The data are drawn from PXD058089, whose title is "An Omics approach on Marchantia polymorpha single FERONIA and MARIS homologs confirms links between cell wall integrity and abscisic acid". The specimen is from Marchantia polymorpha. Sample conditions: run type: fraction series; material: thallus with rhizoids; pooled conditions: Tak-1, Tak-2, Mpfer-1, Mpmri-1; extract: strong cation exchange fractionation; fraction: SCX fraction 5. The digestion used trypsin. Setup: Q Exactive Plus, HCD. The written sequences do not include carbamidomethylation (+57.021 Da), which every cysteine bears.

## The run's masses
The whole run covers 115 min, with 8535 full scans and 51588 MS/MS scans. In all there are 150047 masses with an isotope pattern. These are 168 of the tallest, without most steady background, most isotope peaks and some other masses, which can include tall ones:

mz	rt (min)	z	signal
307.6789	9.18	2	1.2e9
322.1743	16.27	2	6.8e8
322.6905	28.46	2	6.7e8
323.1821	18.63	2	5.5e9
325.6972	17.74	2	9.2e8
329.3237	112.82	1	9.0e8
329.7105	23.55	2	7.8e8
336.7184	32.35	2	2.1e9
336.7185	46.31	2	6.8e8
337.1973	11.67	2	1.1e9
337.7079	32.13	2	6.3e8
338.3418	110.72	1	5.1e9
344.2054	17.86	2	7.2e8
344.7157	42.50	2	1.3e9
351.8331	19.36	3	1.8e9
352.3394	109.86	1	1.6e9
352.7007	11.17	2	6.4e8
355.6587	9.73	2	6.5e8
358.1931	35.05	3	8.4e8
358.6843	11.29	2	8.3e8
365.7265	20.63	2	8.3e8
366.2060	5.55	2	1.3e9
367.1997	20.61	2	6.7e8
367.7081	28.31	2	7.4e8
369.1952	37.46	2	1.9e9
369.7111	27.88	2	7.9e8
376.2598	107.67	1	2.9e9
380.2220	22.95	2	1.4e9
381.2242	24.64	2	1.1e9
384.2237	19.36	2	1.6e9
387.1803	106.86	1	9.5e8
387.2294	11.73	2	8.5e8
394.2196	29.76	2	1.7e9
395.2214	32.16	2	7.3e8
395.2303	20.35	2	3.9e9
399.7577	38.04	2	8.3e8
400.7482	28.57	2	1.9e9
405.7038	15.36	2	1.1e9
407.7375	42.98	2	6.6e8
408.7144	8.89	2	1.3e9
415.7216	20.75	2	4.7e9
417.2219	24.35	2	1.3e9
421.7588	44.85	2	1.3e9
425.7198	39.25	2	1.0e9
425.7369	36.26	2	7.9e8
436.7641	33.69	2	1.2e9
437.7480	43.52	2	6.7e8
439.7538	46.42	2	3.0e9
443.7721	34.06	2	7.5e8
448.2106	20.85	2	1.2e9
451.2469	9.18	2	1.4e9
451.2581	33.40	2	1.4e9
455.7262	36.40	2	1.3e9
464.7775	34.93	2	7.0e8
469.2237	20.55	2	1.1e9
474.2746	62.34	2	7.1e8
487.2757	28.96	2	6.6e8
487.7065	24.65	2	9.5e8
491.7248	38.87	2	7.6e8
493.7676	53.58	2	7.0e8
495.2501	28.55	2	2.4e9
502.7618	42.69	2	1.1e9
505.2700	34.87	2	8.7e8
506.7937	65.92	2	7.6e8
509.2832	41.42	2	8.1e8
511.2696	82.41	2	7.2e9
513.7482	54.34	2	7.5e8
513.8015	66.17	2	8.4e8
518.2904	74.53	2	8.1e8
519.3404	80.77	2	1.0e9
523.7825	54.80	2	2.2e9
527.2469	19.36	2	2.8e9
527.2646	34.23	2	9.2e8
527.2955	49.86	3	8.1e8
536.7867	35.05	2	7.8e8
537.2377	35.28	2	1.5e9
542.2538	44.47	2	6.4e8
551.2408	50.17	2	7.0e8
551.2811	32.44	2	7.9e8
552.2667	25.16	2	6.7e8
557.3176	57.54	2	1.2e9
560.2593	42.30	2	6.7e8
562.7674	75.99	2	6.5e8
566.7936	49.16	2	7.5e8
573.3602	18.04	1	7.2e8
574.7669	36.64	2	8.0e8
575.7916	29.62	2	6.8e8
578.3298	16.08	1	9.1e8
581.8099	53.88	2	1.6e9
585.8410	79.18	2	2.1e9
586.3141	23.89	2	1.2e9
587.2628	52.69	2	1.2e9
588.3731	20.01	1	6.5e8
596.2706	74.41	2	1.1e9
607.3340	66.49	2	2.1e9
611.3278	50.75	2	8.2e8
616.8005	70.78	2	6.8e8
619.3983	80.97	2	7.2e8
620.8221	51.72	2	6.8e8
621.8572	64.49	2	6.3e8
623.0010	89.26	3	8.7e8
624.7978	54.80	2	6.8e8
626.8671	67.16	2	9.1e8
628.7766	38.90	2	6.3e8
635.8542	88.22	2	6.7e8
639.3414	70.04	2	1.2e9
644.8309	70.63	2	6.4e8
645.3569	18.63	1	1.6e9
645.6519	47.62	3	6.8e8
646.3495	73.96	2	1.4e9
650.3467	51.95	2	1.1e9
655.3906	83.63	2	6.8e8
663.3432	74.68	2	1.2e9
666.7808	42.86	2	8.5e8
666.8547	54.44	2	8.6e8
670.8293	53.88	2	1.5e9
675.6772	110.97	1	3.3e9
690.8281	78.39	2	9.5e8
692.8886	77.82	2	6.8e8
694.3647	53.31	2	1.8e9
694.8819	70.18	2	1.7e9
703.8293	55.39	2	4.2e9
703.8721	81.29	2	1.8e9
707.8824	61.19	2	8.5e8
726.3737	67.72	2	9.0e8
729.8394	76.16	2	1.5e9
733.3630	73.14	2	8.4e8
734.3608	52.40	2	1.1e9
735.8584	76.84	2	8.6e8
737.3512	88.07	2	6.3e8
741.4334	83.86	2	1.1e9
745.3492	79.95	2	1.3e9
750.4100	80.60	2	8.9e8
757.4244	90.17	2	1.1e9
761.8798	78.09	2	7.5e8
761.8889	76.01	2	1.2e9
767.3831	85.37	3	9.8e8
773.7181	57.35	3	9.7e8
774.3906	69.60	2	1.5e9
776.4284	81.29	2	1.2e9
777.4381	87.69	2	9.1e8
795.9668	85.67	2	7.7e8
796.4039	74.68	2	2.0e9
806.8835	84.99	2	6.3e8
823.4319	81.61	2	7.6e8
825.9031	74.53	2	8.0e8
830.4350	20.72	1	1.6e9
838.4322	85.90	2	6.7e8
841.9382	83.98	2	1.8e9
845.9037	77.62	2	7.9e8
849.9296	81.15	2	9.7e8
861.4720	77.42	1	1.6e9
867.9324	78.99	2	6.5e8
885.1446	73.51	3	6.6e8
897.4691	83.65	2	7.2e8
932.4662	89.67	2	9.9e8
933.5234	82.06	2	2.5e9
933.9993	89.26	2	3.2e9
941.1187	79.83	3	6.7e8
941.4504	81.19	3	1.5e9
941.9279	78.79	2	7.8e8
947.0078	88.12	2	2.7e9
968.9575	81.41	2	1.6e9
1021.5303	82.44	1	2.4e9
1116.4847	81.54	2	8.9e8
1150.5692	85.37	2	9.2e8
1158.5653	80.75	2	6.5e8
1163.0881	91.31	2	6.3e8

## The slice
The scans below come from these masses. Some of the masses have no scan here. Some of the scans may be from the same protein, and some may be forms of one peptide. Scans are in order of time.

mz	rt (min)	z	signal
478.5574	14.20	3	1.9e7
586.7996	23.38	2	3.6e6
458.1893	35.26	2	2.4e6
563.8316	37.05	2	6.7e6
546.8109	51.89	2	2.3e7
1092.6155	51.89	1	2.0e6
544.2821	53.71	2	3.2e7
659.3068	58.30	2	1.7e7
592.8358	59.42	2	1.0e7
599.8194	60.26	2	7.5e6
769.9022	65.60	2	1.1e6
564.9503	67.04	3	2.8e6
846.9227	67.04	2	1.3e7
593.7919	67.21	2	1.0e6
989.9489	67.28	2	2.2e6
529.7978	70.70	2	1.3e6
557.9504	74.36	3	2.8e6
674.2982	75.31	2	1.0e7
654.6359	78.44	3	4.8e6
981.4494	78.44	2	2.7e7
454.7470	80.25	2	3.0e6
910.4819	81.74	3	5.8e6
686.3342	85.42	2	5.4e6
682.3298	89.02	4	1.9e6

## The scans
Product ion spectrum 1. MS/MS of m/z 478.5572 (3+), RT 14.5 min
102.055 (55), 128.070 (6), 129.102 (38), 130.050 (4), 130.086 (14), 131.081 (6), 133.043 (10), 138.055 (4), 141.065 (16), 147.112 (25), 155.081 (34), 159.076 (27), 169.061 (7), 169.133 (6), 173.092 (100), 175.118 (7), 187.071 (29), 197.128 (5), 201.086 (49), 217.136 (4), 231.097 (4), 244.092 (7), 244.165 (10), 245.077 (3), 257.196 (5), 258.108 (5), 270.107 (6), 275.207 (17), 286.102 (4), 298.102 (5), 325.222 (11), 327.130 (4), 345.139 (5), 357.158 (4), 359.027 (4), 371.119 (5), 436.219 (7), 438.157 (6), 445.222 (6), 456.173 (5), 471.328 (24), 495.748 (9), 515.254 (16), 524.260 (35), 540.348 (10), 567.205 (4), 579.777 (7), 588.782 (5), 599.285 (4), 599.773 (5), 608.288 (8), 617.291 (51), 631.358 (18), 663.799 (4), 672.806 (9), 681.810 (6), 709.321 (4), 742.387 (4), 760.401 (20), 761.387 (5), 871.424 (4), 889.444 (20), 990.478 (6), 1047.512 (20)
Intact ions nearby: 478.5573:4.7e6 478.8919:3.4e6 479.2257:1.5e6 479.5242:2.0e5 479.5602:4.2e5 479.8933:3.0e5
Best match: unknown

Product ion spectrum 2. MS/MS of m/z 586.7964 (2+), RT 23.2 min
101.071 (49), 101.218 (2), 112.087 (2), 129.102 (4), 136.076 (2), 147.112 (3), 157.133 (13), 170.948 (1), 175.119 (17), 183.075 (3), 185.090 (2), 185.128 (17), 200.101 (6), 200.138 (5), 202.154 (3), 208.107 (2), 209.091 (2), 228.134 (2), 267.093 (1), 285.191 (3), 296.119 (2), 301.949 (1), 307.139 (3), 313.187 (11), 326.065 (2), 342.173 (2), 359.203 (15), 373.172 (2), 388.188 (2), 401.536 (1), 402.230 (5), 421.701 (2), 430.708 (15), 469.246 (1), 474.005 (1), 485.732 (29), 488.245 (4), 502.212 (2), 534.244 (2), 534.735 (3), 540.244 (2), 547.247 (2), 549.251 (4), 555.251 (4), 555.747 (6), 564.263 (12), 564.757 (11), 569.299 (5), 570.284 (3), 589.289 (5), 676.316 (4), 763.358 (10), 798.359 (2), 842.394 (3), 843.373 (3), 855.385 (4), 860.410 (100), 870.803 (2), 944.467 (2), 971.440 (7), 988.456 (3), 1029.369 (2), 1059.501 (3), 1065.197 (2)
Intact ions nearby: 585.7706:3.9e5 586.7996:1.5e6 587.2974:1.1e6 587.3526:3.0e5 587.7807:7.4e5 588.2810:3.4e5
Best match: LAQPSSTEPSR (firm)
Peak annotations: 101.071: immonium Q, 112.087: immonium R-NH3, 157.133: a2+, 175.119: y1+, 185.090: internal-PS, 185.128: b2+, 200.101: internal-AQ, 285.191: a3+, 313.187: b3+, 342.173: y3-NH3+, 359.203: y3+, 373.172: y7-H2O++, 421.701: y8-H2O++, 430.708: y8++, 485.732: y9-H2O++, 488.245: y4+, 502.212: internal-PSSTE, 589.289: y5+, 676.316: y6+, 763.358: y7+, 842.394: y8-H2O+, 843.373: y8-NH3+, 860.410: y8+, 971.440: y9-NH3+, 988.456: y9+, 1059.501: y10+

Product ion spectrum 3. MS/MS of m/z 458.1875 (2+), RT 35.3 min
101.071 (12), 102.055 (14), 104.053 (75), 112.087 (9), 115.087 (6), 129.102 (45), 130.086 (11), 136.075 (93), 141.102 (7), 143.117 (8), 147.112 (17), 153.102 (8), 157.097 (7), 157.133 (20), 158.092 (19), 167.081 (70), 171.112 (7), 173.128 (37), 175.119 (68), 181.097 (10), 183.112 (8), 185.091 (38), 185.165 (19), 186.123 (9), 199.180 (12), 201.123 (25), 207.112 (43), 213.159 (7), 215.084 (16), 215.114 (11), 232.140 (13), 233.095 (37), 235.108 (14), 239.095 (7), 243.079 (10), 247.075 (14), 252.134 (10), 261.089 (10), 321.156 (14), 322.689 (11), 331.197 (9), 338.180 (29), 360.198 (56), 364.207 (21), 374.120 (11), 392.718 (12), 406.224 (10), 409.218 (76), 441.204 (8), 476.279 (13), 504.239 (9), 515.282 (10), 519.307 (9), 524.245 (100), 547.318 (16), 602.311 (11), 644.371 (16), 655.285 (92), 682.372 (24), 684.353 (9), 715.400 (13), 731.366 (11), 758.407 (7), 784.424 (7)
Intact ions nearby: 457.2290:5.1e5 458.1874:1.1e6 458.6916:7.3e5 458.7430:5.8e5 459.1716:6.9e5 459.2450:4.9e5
Best match: EMMDAYR (firm)
Peak annotations: 102.055: a1+, 104.053: immonium M, 112.087: immonium R-NH3, 136.075: immonium Y, 158.092: y1-NH3+, 175.119: y1+, 207.112: internal-AY-CO, 233.095: a2+, 235.108: internal-AY, 243.079: b2-H2O+, 247.075: internal-MD, 261.089: b2+, 321.156: y2-NH3+, 338.180: y2+, 374.120: b3-H2O+, 409.218: y3+, 524.245: y4+, 655.285: y5+

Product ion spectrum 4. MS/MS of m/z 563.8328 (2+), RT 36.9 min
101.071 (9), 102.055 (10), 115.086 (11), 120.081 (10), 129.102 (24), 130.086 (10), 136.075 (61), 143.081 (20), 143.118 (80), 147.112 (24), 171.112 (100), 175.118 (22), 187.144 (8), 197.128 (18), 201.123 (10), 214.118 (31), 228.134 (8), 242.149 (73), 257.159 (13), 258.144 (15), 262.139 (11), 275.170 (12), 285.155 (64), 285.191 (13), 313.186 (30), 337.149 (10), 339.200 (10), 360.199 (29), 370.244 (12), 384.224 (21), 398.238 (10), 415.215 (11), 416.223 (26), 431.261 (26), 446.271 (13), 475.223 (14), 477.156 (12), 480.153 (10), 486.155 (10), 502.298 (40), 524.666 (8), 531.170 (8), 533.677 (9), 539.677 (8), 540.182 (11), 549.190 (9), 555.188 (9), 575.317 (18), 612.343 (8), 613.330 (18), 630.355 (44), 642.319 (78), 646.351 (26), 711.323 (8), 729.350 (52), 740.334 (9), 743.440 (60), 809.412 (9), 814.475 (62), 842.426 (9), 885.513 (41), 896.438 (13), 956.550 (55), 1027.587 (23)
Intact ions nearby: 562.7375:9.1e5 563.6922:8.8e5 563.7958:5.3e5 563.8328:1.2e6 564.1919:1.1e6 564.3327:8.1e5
Best match: VAAAAIQAGVQK (firm)
Peak annotations: 101.071: immonium Q, 115.086: internal-AA-CO, 129.102: y1-H2O+, 130.086: y1-NH3+, 143.081: internal-AA, 143.118: a2+, 147.112: y1+, 171.112: b2+, 214.118: internal-AAA, 228.134: internal-VQ, 242.149: b3+, 257.159: y2-H2O+, 258.144: y2-NH3+, 275.170: y2+, 285.155: internal-GVQ, 285.191: a4+, 313.186: b4+, 384.224: b5+, 431.261: y4+, 502.298: y5+, 613.330: y6-NH3+, 630.355: y6+, 743.440: y7+, 814.475: y8+, 885.513: y9+, 956.550: y10+, 1027.587: y11+

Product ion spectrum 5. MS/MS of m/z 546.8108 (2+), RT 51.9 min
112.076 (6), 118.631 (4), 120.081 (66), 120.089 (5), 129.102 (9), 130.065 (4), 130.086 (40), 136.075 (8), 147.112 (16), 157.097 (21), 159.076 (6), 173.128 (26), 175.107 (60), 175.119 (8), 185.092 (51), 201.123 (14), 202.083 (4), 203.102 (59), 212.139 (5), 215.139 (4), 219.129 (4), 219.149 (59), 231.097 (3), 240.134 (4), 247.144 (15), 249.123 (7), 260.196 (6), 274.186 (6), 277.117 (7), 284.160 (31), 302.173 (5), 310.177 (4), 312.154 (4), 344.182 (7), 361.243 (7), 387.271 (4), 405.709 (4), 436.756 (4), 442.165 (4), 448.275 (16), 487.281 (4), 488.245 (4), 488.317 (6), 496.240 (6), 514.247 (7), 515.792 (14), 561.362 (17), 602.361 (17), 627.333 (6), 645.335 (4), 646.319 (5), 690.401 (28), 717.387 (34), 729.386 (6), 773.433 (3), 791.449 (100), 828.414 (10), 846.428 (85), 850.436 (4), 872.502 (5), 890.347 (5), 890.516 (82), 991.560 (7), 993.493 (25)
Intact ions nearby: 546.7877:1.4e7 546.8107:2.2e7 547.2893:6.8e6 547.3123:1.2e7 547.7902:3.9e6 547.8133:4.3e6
Best match: TTVTELSTIK (firm)
Peak annotations: 129.102: y1-H2O+, 130.086: y1-NH3+, 147.112: y1+, 173.128: internal-TV-CO, 175.107: a2+, 185.092: b2-H2O+, 201.123: internal-TV, 203.102: b2+, 215.139: internal-TI, 231.097: internal-TE, 260.196: y2+, 284.160: b3-H2O+, 302.173: b3+, 344.182: internal-TEL, 361.243: y3+, 436.756: y8-H2O++, 448.275: y4+, 487.281: y9-H2O++, 514.247: b5-H2O+, 561.362: y5+, 627.333: b6-H2O+, 690.401: y6+, 773.433: y7-H2O+, 791.449: y7+, 872.502: y8-H2O+, 890.516: y8+, 991.560: y9+
Looks chimeric with: VFEDNTLVR, 2+, precursor 546.79. Ions: 175.119: y1+, 247.144: b2+, 274.186: y2+, 387.271: y3+, 488.317: y4+, 602.361: y5+, 717.387: y6+, 846.428: y7+, 993.493: y8+

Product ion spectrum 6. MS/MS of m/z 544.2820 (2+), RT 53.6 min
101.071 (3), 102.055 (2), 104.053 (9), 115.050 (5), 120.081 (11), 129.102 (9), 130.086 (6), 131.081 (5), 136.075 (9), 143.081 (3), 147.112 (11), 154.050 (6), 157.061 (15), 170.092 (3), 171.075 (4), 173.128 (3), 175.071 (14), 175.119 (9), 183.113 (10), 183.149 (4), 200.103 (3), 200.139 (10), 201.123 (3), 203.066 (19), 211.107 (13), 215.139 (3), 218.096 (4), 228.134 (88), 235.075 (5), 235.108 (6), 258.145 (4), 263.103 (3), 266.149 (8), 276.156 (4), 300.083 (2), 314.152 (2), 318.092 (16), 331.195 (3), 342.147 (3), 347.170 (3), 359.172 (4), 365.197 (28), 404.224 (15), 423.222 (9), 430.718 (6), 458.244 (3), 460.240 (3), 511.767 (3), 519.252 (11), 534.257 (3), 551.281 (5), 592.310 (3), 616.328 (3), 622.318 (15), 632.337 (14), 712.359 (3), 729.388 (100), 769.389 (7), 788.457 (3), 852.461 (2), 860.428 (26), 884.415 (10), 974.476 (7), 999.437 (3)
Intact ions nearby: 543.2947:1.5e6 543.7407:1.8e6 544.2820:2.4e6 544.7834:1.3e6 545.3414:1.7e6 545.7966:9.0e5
Best match: LNMPLDTQR (firm)
Peak annotations: 101.071: immonium Q, 104.053: immonium M, 175.119: y1+, 200.139: a2+, 211.107: b2-NH3+, 228.134: b2+, 342.147: b3-NH3+, 359.172: b3+, 365.197: y6++, 404.224: y3+, 430.718: y7++, 519.252: y4+, 632.337: y5+, 712.359: y6-NH3+, 729.388: y6+, 860.428: y7+, 974.476: y8+
Looks chimeric with: SDDFAQFEK, 2+, precursor 543.74. Ions: 147.112: y1+, 203.066: b2+, 276.156: y2+, 318.092: b3+, 423.222: y3+, 551.281: y4+, 622.318: y5+, 769.389: y6+, 884.415: y7+, 999.437: y8+

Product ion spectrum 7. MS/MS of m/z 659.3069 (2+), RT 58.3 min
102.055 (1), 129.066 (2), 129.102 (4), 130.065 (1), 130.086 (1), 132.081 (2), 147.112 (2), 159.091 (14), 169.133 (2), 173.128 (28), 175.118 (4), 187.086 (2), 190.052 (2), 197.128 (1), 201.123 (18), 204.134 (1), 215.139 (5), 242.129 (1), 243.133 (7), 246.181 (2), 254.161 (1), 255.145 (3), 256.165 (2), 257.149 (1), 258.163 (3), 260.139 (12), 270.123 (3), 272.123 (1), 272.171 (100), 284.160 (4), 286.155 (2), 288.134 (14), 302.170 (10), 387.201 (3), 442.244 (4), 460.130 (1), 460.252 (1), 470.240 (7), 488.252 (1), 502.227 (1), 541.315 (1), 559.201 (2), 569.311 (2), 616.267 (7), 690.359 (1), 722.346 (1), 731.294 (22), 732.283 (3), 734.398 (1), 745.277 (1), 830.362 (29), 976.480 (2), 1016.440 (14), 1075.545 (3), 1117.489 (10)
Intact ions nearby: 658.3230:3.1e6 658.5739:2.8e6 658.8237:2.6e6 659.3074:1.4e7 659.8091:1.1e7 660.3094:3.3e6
Best match: SLTWVDNDDPR (firm)
Peak annotations: 159.091: immonium W, 173.128: a2+, 175.118: y1+, 197.128: internal-LT-H2O, 201.123: b2+, 215.139: internal-LT, 254.161: y2-H2O+, 255.145: y2-NH3+, 260.139: internal-TW-CO, 270.123: internal-TW-H2O, 272.171: y2+, 284.160: b3-H2O+, 286.155: internal-WV, 288.134: internal-TW, 302.170: b3+, 387.201: y3+, 460.130: internal-DNDD, 460.252: a4+, 470.240: b4-H2O+, 488.252: b4+, 502.227: y4+, 569.311: b5-H2O+, 616.267: y5+, 731.294: y6+, 830.362: y7+, 1016.440: y8+, 1117.489: y9+

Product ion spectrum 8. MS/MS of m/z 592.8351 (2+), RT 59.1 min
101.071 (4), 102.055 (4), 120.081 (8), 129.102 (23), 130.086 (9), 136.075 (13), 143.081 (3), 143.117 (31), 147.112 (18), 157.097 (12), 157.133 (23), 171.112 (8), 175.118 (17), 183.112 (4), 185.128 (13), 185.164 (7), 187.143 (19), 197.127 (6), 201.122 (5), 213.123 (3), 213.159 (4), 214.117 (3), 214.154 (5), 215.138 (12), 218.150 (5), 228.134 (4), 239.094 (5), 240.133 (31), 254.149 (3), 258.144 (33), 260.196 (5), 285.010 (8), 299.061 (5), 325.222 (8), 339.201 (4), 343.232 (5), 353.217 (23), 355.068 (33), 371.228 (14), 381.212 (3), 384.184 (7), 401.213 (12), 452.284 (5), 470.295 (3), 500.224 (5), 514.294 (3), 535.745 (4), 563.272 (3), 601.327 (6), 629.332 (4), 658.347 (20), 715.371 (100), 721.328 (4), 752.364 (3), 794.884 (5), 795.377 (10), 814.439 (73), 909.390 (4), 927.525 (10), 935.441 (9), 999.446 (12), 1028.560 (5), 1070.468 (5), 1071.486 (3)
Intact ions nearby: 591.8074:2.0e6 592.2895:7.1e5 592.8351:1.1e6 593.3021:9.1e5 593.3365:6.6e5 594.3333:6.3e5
Best match: GVTIVGGSIPER (firm)
Peak annotations: 102.055: immonium E, 129.102: a2+, 157.097: b2+, 175.118: y1+, 183.112: internal-VT-H2O, 185.164: internal-IV-CO, 187.143: internal-TI-CO, 197.127: internal-TI-H2O, 201.122: internal-VT, 213.159: internal-IV, 214.117: internal-VGG, 215.138: internal-TI, 240.133: b3-H2O+, 258.144: b3+, 343.232: a4+, 353.217: b4-H2O+, 371.228: b4+, 384.184: y3-NH3+, 401.213: y3+, 452.284: b5-H2O+, 470.295: b5+, 514.294: y4+, 601.327: y5+, 658.347: y6+, 715.371: y7+, 814.439: y8+, 927.525: y9+, 1028.560: y10+

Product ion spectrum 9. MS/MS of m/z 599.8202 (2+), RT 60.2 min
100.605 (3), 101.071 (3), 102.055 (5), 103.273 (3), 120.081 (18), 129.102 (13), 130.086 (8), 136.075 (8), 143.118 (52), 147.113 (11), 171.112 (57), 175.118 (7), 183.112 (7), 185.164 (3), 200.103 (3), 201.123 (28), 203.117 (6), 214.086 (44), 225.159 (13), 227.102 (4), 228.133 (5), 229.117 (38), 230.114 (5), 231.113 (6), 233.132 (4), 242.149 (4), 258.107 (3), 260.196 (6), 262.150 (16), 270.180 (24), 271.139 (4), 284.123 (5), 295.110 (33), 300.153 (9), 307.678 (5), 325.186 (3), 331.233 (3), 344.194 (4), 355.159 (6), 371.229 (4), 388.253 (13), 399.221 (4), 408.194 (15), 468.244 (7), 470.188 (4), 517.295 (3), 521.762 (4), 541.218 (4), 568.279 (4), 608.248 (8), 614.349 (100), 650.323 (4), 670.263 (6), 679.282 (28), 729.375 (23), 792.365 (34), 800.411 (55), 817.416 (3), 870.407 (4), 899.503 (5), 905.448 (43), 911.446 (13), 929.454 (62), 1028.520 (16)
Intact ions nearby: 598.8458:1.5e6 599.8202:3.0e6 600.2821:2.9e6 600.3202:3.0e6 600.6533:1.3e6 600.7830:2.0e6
Best match: GLVEADPEGALK (firm)
Peak annotations: 102.055: immonium E, 129.102: y1-H2O+, 130.086: y1-NH3+, 143.118: a2+, 147.113: y1+, 171.112: b2+, 201.123: internal-VE-CO, 227.102: internal-PE, 229.117: internal-VE, 242.149: internal-GAL, 258.107: internal-EGA, 260.196: y2+, 270.180: b3+, 284.123: internal-ADP, 300.153: internal-VEA, 307.678: y6++, 331.233: y3+, 355.159: internal-PEGA, 371.229: y4-NH3+, 388.253: y4+, 399.221: b4+, 468.244: internal-PEGAL, 517.295: y5+, 614.349: y6+, 729.375: y7+, 800.411: y8+, 911.446: y9-H2O+, 929.454: y9+, 1028.520: y10+
Looks chimeric with: FM(+15.99)IIACADSR, 2+, precursor 600.28. Ions: 175.118: y1+, 262.150: y2+, 295.110: b2+, 408.194: b3+, 679.282: y6+, 792.365: y7+, 905.448: y8+

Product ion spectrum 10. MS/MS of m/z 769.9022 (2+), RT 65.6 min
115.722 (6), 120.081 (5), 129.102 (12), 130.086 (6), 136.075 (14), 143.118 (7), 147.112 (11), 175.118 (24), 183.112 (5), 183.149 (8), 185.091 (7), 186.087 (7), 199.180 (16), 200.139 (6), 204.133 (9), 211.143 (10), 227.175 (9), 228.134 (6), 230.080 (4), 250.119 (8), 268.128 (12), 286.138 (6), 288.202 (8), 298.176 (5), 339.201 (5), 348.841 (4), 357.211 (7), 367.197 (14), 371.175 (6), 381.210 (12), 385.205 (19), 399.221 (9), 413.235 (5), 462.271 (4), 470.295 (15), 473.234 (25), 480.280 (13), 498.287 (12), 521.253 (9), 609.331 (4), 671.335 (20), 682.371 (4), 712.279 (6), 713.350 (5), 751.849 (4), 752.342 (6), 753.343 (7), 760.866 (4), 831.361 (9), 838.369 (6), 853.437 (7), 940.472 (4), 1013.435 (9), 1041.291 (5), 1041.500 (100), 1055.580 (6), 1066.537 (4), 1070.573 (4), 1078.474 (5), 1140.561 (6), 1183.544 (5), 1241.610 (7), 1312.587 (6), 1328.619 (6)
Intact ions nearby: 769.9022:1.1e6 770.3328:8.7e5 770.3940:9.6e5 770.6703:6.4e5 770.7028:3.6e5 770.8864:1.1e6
Best match: LPSTVPLCPTPGDGK (good)
Peak annotations: 129.102: y1-H2O+, 130.086: y1-NH3+, 147.112: y1+, 183.149: a2+, 185.091: internal-PS, 204.133: y2+, 211.143: b2+, 268.128: internal-PST-H2O, 286.138: internal-PST, 298.176: b3+, 371.175: internal-PLC, 381.210: b4-H2O+, 385.205: internal-PSTV, 399.221: b4+, 470.295: a5+, 473.234: y5+, 480.280: b5-H2O+, 498.287: b5+, 521.253: y10++, 671.335: y7+, 713.350: y14++, 831.361: y8+, 1041.500: y10+, 1140.561: y11+, 1241.610: y12+
Looks chimeric with: IIEGLTTVTDM(+15.99)SDK, 2+, precursor 769.88. Ions: 227.175: b2+, 413.235: b4+, 712.279: y6+, 1013.435: y9+, 1183.544: y11+, 1312.587: y12+

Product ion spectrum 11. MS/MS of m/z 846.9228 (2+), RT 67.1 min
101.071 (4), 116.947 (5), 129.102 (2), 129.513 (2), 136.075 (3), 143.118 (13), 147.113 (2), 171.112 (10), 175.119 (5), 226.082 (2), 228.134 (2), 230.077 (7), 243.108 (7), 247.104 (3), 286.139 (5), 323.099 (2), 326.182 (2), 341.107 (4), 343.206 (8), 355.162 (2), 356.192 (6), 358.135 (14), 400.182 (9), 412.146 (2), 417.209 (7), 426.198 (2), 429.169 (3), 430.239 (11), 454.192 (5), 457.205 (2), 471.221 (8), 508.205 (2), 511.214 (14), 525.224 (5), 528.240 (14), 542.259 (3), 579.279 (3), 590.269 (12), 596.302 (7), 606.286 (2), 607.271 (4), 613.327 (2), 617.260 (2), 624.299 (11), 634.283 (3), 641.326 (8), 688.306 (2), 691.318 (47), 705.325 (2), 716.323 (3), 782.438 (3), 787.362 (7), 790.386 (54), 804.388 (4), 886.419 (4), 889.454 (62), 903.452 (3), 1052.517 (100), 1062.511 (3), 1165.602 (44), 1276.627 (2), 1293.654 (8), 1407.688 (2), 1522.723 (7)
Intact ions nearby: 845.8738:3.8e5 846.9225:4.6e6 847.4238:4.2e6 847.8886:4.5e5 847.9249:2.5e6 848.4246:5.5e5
Best match: AVDNQLYVVTCSPAR (firm)
Peak annotations: 101.071: immonium Q, 136.075: immonium Y, 143.118: a2+, 171.112: b2+, 175.119: y1+, 230.077: internal-DN, 243.108: internal-NQ, 286.139: b3+, 326.182: y3-NH3+, 343.206: y3+, 356.192: internal-NQL, 358.135: internal-DNQ, 400.182: b4+, 430.239: y4+, 457.205: internal-VDNQ, 471.221: internal-DNQL, 511.214: b5-NH3+, 528.240: b5+, 590.269: y5+, 613.327: a6+, 624.299: b6-NH3+, 641.326: b6+, 691.318: y6+, 787.362: b7-NH3+, 790.386: y7+, 804.388: b7+, 889.454: y8+, 903.452: b8+, 1052.517: y9+, 1165.602: y10+, 1276.627: y11-NH3+, 1293.654: y11+, 1522.723: y13+

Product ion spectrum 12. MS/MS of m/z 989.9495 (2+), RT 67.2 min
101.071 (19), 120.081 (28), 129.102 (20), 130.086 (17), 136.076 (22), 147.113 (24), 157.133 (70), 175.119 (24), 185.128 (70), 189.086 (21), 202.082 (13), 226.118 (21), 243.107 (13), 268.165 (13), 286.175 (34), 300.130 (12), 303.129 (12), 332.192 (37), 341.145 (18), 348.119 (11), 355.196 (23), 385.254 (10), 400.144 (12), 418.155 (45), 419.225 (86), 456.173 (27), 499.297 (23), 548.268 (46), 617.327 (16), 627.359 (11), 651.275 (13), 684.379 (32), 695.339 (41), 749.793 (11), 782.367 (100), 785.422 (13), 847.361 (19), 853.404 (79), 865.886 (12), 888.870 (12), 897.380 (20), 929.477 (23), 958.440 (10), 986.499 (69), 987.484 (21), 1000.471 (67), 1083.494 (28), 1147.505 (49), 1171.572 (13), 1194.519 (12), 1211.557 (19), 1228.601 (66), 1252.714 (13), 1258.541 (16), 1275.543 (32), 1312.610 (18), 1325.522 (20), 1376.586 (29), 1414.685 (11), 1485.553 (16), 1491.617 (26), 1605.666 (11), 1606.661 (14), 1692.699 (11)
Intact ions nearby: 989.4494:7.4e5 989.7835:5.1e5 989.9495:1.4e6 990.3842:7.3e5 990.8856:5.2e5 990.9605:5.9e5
Best match: AITSNDTQM(+15.99)FASFESGQK isolated at M+1 (firm)
Peak annotations: 101.071: immonium Q, 120.081: immonium F, 129.102: y1-H2O+, 130.086: y1-NH3+, 147.113: y1+, 157.133: a2+, 185.128: b2+, 189.086: internal-TS, 202.082: internal-SN, 268.165: b3-H2O+, 286.175: b3+, 303.129: internal-TSN, 332.192: y3+, 355.196: b4-H2O+, 418.155: internal-TSND, 419.225: y4+, 548.268: y5+, 695.339: y6+, 782.367: y7+, 853.404: y8+, 888.870: y16-NH3++, 897.380: y16++, 1000.471: y9+, 1147.505: y10+, 1258.541: y11-NH3+, 1275.543: y11+, 1312.610: y12-CH4SO+, 1491.617: y13+, 1605.666: y14+, 1606.661: y14+ iso1, 1692.699: y15+

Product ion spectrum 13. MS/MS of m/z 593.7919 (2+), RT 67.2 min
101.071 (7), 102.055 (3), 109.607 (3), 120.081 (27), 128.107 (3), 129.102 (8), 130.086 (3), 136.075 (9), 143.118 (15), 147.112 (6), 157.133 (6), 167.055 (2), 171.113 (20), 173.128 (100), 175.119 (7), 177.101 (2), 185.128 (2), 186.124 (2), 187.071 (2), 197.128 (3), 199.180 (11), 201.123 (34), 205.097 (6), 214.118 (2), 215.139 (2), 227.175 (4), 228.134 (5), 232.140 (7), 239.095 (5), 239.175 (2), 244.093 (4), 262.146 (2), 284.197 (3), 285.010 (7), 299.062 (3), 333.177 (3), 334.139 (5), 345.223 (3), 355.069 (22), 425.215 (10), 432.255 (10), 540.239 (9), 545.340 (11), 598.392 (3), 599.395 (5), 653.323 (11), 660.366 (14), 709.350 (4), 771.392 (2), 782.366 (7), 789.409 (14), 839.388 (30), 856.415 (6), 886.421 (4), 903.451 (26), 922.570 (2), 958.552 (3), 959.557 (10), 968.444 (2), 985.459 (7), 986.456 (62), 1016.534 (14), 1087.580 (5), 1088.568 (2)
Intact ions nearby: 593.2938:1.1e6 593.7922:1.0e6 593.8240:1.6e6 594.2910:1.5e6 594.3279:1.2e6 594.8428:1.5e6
Best match: TVFGEIDYSR (firm)
Peak annotations: 102.055: immonium E, 120.081: immonium F, 136.075: immonium Y, 173.128: a2+, 175.119: y1+, 177.101: internal-FG-CO, 187.071: internal-GE, 201.123: b2+, 205.097: internal-FG, 334.139: internal-FGE, 425.215: y3+, 540.239: y4+, 653.323: y5+, 782.366: y6+, 839.388: y7+, 968.444: y8-H2O+, 986.456: y8+
Looks chimeric with: VALNEDLSIGR, 2+, precursor 593.83. Ions: 171.113: b2+, 232.140: y2+, 284.197: b3+, 345.223: y3+, 432.255: y4+, 545.340: y5+, 660.366: y6+, 789.409: y7+, 903.451: y8+, 1016.534: y9+

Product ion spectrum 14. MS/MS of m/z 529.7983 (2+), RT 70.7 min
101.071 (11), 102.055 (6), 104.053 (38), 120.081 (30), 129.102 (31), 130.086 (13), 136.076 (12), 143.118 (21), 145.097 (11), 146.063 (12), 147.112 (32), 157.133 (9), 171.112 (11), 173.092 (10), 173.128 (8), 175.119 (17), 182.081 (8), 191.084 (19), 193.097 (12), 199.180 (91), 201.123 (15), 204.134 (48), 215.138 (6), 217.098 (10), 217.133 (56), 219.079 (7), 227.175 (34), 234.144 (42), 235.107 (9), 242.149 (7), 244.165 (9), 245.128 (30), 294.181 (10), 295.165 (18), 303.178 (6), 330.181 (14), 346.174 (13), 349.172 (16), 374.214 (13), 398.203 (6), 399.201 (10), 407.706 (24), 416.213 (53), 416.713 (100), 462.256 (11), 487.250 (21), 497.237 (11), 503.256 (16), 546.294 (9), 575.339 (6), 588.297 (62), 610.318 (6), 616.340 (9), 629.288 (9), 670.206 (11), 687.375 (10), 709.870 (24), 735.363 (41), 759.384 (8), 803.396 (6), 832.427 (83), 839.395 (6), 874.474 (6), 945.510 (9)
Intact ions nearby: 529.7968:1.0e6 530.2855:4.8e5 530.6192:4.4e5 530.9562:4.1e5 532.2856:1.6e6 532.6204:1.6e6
Best match: LLPFTAPDGK (firm)
Peak annotations: 120.081: immonium F, 129.102: y1-H2O+, 130.086: y1-NH3+, 145.097: internal-TA-CO, 147.112: y1+, 173.092: internal-TA, 199.180: a2+, 204.134: y2+, 217.133: internal-PF-CO, 227.175: b2+, 245.128: internal-PF, 346.174: internal-PFT, 398.203: y4-H2O+, 407.706: y8-H2O++, 416.213: y4+, 416.713: y8++, 487.250: y5+, 588.297: y6+, 629.288: internal-PFTAPD, 735.363: y7+, 945.510: y9+

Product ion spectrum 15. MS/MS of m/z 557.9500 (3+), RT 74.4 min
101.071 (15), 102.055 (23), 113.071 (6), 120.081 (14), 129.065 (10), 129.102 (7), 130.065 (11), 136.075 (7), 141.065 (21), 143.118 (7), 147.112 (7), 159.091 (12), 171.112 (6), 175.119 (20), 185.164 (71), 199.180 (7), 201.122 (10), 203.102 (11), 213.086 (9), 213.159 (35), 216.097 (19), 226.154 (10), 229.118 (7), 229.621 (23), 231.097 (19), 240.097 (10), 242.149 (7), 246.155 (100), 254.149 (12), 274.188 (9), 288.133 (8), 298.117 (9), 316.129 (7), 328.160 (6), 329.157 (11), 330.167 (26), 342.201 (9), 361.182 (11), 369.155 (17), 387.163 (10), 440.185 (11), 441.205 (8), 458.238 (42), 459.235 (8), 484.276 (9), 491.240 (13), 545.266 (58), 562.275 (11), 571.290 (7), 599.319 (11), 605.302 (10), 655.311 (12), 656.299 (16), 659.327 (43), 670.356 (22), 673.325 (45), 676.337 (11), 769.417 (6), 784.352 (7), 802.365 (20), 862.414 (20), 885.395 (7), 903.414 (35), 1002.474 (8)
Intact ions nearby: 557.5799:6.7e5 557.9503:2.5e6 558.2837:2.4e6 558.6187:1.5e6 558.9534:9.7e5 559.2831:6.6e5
Best match: LVEWAAVTEQSPDAR (firm)
Peak annotations: 101.071: immonium Q, 102.055: immonium E, 143.118: internal-AV-CO, 159.091: immonium W, 171.112: internal-AV, 175.119: y1+, 185.164: a2+, 201.122: internal-VT, 203.102: internal-TE-CO, 213.086: internal-PD, 213.159: b2+, 216.097: internal-QS, 229.118: internal-VE, 229.621: y4++, 231.097: internal-TE, 242.149: internal-AAV, 246.155: y2+, 288.133: internal-EW-CO, 298.117: internal-EW-H2O, 316.129: internal-EW, 328.160: y6-H2O++, 329.157: internal-WAA, 330.167: internal-VTE, 342.201: b3+, 361.182: y3+, 369.155: internal-EWA-H2O, 387.163: internal-EWA, 441.205: y4-NH3+, 458.238: y4+, 545.266: y5+, 599.319: b5+, 655.311: y6-H2O+, 656.299: y6-NH3+, 670.356: b6+, 673.325: y6+, 769.417: b7+, 784.352: y7-H2O+, 802.365: y7+, 903.414: y8+, 1002.474: y9+

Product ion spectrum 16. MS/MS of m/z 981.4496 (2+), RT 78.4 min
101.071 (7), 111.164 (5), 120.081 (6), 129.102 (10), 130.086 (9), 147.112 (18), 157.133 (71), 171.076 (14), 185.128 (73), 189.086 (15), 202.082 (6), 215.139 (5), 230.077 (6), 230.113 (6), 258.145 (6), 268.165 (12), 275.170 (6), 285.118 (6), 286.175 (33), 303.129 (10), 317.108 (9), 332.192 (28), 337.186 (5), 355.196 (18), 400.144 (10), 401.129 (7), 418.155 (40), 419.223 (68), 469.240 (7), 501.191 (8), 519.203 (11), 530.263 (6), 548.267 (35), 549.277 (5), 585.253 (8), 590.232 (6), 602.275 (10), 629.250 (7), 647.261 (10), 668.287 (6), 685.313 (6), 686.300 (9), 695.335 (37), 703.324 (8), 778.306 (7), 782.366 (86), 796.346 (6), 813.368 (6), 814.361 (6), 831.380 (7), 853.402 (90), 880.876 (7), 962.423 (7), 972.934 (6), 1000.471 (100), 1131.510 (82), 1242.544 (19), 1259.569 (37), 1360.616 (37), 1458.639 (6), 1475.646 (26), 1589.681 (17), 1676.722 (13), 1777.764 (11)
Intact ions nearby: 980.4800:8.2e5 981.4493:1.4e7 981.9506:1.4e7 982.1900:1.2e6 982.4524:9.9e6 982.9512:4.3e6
Best match: AITSNDTQMFASFESGQK (firm)
Peak annotations: 101.071: immonium Q, 120.081: immonium F, 129.102: y1-H2O+, 130.086: y1-NH3+, 147.112: y1+, 157.133: a2+, 171.076: internal-TS-H2O, 185.128: b2+, 189.086: internal-TS, 202.082: internal-SN, 215.139: internal-IT, 230.077: internal-ND, 230.113: internal-TQ, 258.145: y2-NH3+, 268.165: b3-H2O+, 275.170: y2+, 285.118: internal-TSN-H2O, 286.175: b3+, 303.129: internal-TSN, 317.108: internal-SND, 332.192: y3+, 355.196: b4-H2O+, 418.155: internal-TSND, 419.223: y4+, 469.240: b5-H2O+, 548.267: y5+, 585.253: b6-NH3+, 602.275: b6+, 685.313: b7-H2O+, 686.300: b7-NH3+, 695.335: y6+, 703.324: b7+, 782.366: y7+, 813.368: b8-H2O+, 814.361: b8-NH3+, 831.380: b8+, 853.402: y8+, 880.876: y16-NH3++, 962.423: b9+, 972.934: parent-NH3++, 1000.471: y9+, 1131.510: y10+, 1242.544: y11-NH3+, 1259.569: y11+, 1360.616: y12+, 1475.646: y13+, 1589.681: y14+, 1676.722: y15+, 1777.764: y16+

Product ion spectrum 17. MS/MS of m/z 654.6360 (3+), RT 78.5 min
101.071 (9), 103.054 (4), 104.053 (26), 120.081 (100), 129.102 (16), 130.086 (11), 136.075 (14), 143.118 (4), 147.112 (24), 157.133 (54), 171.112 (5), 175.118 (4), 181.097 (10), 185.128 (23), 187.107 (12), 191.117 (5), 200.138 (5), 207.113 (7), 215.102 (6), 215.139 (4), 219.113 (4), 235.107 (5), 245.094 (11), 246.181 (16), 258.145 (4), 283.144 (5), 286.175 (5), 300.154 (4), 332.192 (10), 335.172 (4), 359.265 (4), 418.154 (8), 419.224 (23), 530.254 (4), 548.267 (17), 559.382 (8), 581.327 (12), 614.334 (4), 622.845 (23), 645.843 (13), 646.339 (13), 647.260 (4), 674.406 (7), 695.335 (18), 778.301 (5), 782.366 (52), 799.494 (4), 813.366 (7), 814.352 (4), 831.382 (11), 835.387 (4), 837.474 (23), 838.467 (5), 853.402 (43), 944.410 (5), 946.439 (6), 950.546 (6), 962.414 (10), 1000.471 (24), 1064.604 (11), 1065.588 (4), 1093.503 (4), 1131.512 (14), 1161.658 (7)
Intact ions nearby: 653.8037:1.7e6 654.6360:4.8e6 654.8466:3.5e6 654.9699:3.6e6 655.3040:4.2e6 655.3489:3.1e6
Same neutral mass as scan 16, at another charge and at about the same time. The peaks in common include that scan's y3+, y4+, y5+, y6+, y7+, y8+, y9+ and y10+.
Best match: AITSNDTQMFASFESGQK (firm)
Peak annotations: 101.071: immonium Q, 104.053: immonium M, 120.081: immonium F, 129.102: y1-H2O+, 130.086: y1-NH3+, 147.112: y1+, 157.133: a2+, 185.128: b2+, 191.117: internal-FA-CO, 207.113: internal-SF-CO, 215.139: internal-IT, 219.113: internal-FA, 235.107: internal-SF, 258.145: y2-NH3+, 286.175: b3+, 332.192: y3+, 418.154: internal-TSND, 419.224: y4+, 530.254: y5-H2O+, 548.267: y5+, 695.335: y6+, 782.366: y7+, 813.366: b8-H2O+, 814.352: b8-NH3+, 831.382: b8+, 835.387: y8-H2O+, 853.402: y8+, 944.410: b9-H2O+, 962.414: b9+, 1000.471: y9+, 1131.512: y10+

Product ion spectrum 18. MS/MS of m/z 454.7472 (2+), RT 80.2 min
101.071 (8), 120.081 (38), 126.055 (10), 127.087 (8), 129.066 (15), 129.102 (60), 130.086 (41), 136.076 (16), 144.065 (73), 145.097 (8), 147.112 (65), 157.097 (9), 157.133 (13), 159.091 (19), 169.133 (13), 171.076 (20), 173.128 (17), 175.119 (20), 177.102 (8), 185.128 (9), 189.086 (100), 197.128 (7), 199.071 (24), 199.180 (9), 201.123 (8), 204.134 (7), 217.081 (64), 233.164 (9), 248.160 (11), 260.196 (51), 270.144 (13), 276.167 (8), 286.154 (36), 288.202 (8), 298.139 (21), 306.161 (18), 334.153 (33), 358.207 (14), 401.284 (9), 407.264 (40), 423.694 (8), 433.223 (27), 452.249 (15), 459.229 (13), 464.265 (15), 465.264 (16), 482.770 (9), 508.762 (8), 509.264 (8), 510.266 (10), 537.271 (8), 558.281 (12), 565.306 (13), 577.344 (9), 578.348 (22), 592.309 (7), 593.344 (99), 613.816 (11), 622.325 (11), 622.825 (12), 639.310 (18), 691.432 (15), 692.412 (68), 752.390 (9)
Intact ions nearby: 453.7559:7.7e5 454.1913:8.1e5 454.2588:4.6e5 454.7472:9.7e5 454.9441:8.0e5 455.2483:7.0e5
Best match: DTVWFIK (firm)
Peak annotations: 120.081: immonium F, 129.102: y1-H2O+, 130.086: y1-NH3+, 147.112: y1+, 159.091: immonium W, 173.128: internal-TV-CO, 189.086: a2+, 199.071: b2-H2O+, 201.123: internal-TV, 217.081: b2+, 260.196: y2+, 286.154: internal-VW, 298.139: b3-H2O+, 306.161: internal-WF-CO, 334.153: internal-WF, 407.264: y3+, 433.223: internal-VWF, 593.344: y4+, 692.412: y5+

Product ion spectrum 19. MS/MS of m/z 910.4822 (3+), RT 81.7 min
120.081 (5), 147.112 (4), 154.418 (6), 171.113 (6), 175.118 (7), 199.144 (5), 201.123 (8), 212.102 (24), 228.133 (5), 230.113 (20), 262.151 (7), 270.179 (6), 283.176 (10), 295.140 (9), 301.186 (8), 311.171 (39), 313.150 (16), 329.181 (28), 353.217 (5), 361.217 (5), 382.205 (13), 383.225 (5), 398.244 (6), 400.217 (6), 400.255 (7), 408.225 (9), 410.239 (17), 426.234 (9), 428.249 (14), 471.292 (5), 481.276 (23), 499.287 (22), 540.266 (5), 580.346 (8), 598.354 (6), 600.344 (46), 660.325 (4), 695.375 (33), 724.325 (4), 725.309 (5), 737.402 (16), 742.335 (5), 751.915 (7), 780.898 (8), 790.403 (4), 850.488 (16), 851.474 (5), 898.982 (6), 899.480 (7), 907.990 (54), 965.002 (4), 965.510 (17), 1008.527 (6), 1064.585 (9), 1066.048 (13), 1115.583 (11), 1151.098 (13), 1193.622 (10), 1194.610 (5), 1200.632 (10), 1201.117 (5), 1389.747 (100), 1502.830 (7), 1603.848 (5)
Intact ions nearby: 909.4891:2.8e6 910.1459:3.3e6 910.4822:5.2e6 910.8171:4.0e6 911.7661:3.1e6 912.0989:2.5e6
Best match: GATVVAVDSNPNTLPVEVDLHPAAVSR isolated at M+1 (firm)
Peak annotations: 171.113: internal-VA, 175.118: y1+, 199.144: internal-VV, 201.123: internal-TV, 212.102: b3-H2O+, 230.113: b3+, 262.151: y2+, 270.179: internal-VVA, 295.140: internal-PNT-H2O, 301.186: a4+, 311.171: b4-H2O+, 313.150: internal-PNT, 329.181: b4+, 361.217: y3+, 400.255: a5+, 410.239: b5-H2O+, 426.234: internal-PNTL, 428.249: b5+, 471.292: a6+, 481.276: b6-H2O+, 499.287: b6+, 540.266: internal-PVEVD, 580.346: b7-H2O+, 598.354: b7+, 600.344: y6+, 695.375: y13++, 737.402: y7+, 751.915: y14++, 850.488: y8+, 898.982: y17-H2O++, 899.480: y17-NH3++, 907.990: y17++, 965.002: y18++, 965.510: y9+, 1008.527: y19++, 1064.585: y10+, 1066.048: y20++, 1115.583: y21++, 1151.098: y22++, 1193.622: y11+, 1200.632: y23++, 1389.747: y13+, 1502.830: y14+

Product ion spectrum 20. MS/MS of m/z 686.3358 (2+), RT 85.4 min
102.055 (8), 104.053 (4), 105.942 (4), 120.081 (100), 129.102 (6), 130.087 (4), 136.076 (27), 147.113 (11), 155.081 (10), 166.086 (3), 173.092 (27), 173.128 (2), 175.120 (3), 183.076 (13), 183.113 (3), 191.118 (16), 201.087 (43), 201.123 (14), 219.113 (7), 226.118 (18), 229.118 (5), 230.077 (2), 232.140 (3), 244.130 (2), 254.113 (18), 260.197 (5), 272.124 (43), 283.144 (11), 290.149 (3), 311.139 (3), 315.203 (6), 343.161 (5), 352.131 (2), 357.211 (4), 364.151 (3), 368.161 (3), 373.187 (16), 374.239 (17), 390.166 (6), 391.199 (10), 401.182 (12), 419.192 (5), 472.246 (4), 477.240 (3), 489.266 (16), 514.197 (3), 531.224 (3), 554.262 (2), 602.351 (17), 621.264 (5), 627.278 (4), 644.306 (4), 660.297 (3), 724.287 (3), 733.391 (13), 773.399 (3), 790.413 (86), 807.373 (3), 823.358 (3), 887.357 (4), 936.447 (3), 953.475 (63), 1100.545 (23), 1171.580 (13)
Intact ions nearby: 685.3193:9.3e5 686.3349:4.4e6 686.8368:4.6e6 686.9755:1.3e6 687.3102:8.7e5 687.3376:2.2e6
Best match: EAAFYGMLDNLK (firm)
Peak annotations: 102.055: a1+, 104.053: immonium M, 120.081: immonium F, 129.102: y1-H2O+, 130.087: y1-NH3+, 136.076: immonium Y, 147.113: y1+, 173.092: a2+, 183.076: b2-H2O+, 191.118: internal-AF-CO, 201.087: b2+, 201.123: internal-LD-CO, 219.113: internal-AF, 229.118: internal-LD, 230.077: internal-DN, 244.130: a3+, 254.113: b3-H2O+, 260.197: y2+, 272.124: b3+, 283.144: internal-FY-CO, 290.149: internal-AAF, 311.139: internal-FY, 343.161: internal-LDN, 352.131: internal-YGM, 357.211: y3-NH3+, 368.161: internal-FYG, 374.239: y3+, 391.199: a4+, 401.182: b4-H2O+, 419.192: b4+, 477.240: y8++, 489.266: y4+, 602.351: y5+, 621.264: b6-H2O+, 733.391: y6+, 790.413: y7+, 936.447: y8-NH3+, 953.475: y8+, 1100.545: y9+, 1171.580: y10+

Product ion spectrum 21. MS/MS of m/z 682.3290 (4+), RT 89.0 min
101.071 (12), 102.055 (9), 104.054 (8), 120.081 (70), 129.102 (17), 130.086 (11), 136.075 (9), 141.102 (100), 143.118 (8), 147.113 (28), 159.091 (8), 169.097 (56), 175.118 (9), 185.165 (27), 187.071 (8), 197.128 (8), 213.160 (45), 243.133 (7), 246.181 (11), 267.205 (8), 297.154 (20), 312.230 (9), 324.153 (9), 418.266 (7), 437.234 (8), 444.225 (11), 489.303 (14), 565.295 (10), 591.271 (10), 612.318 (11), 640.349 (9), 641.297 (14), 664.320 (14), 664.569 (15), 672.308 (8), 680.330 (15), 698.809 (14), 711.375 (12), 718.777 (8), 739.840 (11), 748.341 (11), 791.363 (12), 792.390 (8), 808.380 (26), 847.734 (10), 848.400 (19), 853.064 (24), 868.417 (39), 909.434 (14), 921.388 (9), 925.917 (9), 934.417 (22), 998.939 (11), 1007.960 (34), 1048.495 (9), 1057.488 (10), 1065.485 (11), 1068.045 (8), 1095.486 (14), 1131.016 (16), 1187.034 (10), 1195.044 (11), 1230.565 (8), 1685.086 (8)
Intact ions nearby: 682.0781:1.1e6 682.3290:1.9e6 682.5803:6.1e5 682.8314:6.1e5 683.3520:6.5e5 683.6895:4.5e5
Best match: no peptide assigned

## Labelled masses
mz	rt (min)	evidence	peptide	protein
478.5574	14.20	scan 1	unassigned	-
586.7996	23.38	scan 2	LAQPSSTEPSR	BTB domain-containing protein (A0A176WM81)
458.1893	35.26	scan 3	EMMDAYR	COP9 signalosome complex subunit 2 (A0A176VM67)
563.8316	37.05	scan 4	VAAAAIQAGVQK	Uncharacterized protein (A0AAF6BXX3)
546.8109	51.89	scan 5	TTVTELSTIK	BTB domain-containing protein (A0A176WM81)
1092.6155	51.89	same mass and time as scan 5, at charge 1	TTVTELSTIK	BTB domain-containing protein (A0A176WM81)
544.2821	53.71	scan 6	LNMPLDTQR	CN hydrolase domain-containing protein (A0AAF6ARF8)
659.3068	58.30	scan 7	SLTWVDNDDPR	BTB domain-containing protein (A0A176WM81)
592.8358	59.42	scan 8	GVTIVGGSIPER	CN hydrolase domain-containing protein (A0AAF6ARF8)
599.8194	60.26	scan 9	GLVEADPEGALK	COP9 signalosome complex subunit 2 (A0A176VM67)
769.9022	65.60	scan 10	LPSTVPLCPTPGDGK	CN hydrolase domain-containing protein (A0AAF6ARF8)
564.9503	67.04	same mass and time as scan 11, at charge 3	AVDNQLYVVTCSPAR	CN hydrolase domain-containing protein (A0AAF6ARF8)
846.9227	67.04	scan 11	AVDNQLYVVTCSPAR	CN hydrolase domain-containing protein (A0AAF6ARF8)
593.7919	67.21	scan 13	TVFGEIDYSR	CN hydrolase domain-containing protein (A0AAF6ARF8)
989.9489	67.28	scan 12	AITSNDTQM(+15.99)FASFESGQK isolated at M+1	BTB domain-containing protein (A0A176WM81)
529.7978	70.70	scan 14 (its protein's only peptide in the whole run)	LLPFTAPDGK	THIF-type NAD/FAD binding fold domain-containing protein (A0A176WLS2) (rests on one peptide)
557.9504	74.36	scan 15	LVEWAAVTEQSPDAR	Uncharacterized protein (A0AAF6BXX3)
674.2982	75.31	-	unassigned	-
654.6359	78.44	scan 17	AITSNDTQMFASFESGQK	BTB domain-containing protein (A0A176WM81)
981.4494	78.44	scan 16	AITSNDTQMFASFESGQK	BTB domain-containing protein (A0A176WM81)
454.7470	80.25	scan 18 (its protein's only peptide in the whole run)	DTVWFIK	Thioredoxin domain-containing protein (A0A176W924) (rests on one peptide)
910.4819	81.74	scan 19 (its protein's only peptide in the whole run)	GATVVAVDSNPNTLPVEVDLHPAAVSR isolated at M+1	UDP-N-acetylmuramoyl-L-alanine--D-glutamate ligase (A0AAF6BV27) (rests on one peptide)
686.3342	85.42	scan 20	EAAFYGMLDNLK	BTB domain-containing protein (A0A176WM81)
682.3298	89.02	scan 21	unassigned	-

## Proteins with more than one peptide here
- Scans 2, 5, 7, 12, 16, 17 and 20: 5 peptides of BTB domain-containing protein (AXG93_3005s1200, A0A176WM81). These scans cover residues 16-26, 102-113, 171-180, 213-223 and 231-248 of its 497 residues.
- Scans 3 and 9: 2 peptides of COP9 signalosome complex subunit 2 (AXG93_3719s1030, A0A176VM67). These scans cover residues 36-47 and 82-88 of its 440 residues.
- Scans 4 and 15: 2 peptides of Uncharacterized protein (Mp_7g09890, A0AAF6BXX3). These scans cover residues 41-52 and 201-215 of its 333 residues.
- Scans 6, 8, 10, 11 and 13: 5 peptides of CN hydrolase domain-containing protein (Mp_1g18100, A0AAF6ARF8). These scans cover residues 65-79, 158-169, 277-291, 322-331 and 337-345 of its 358 residues.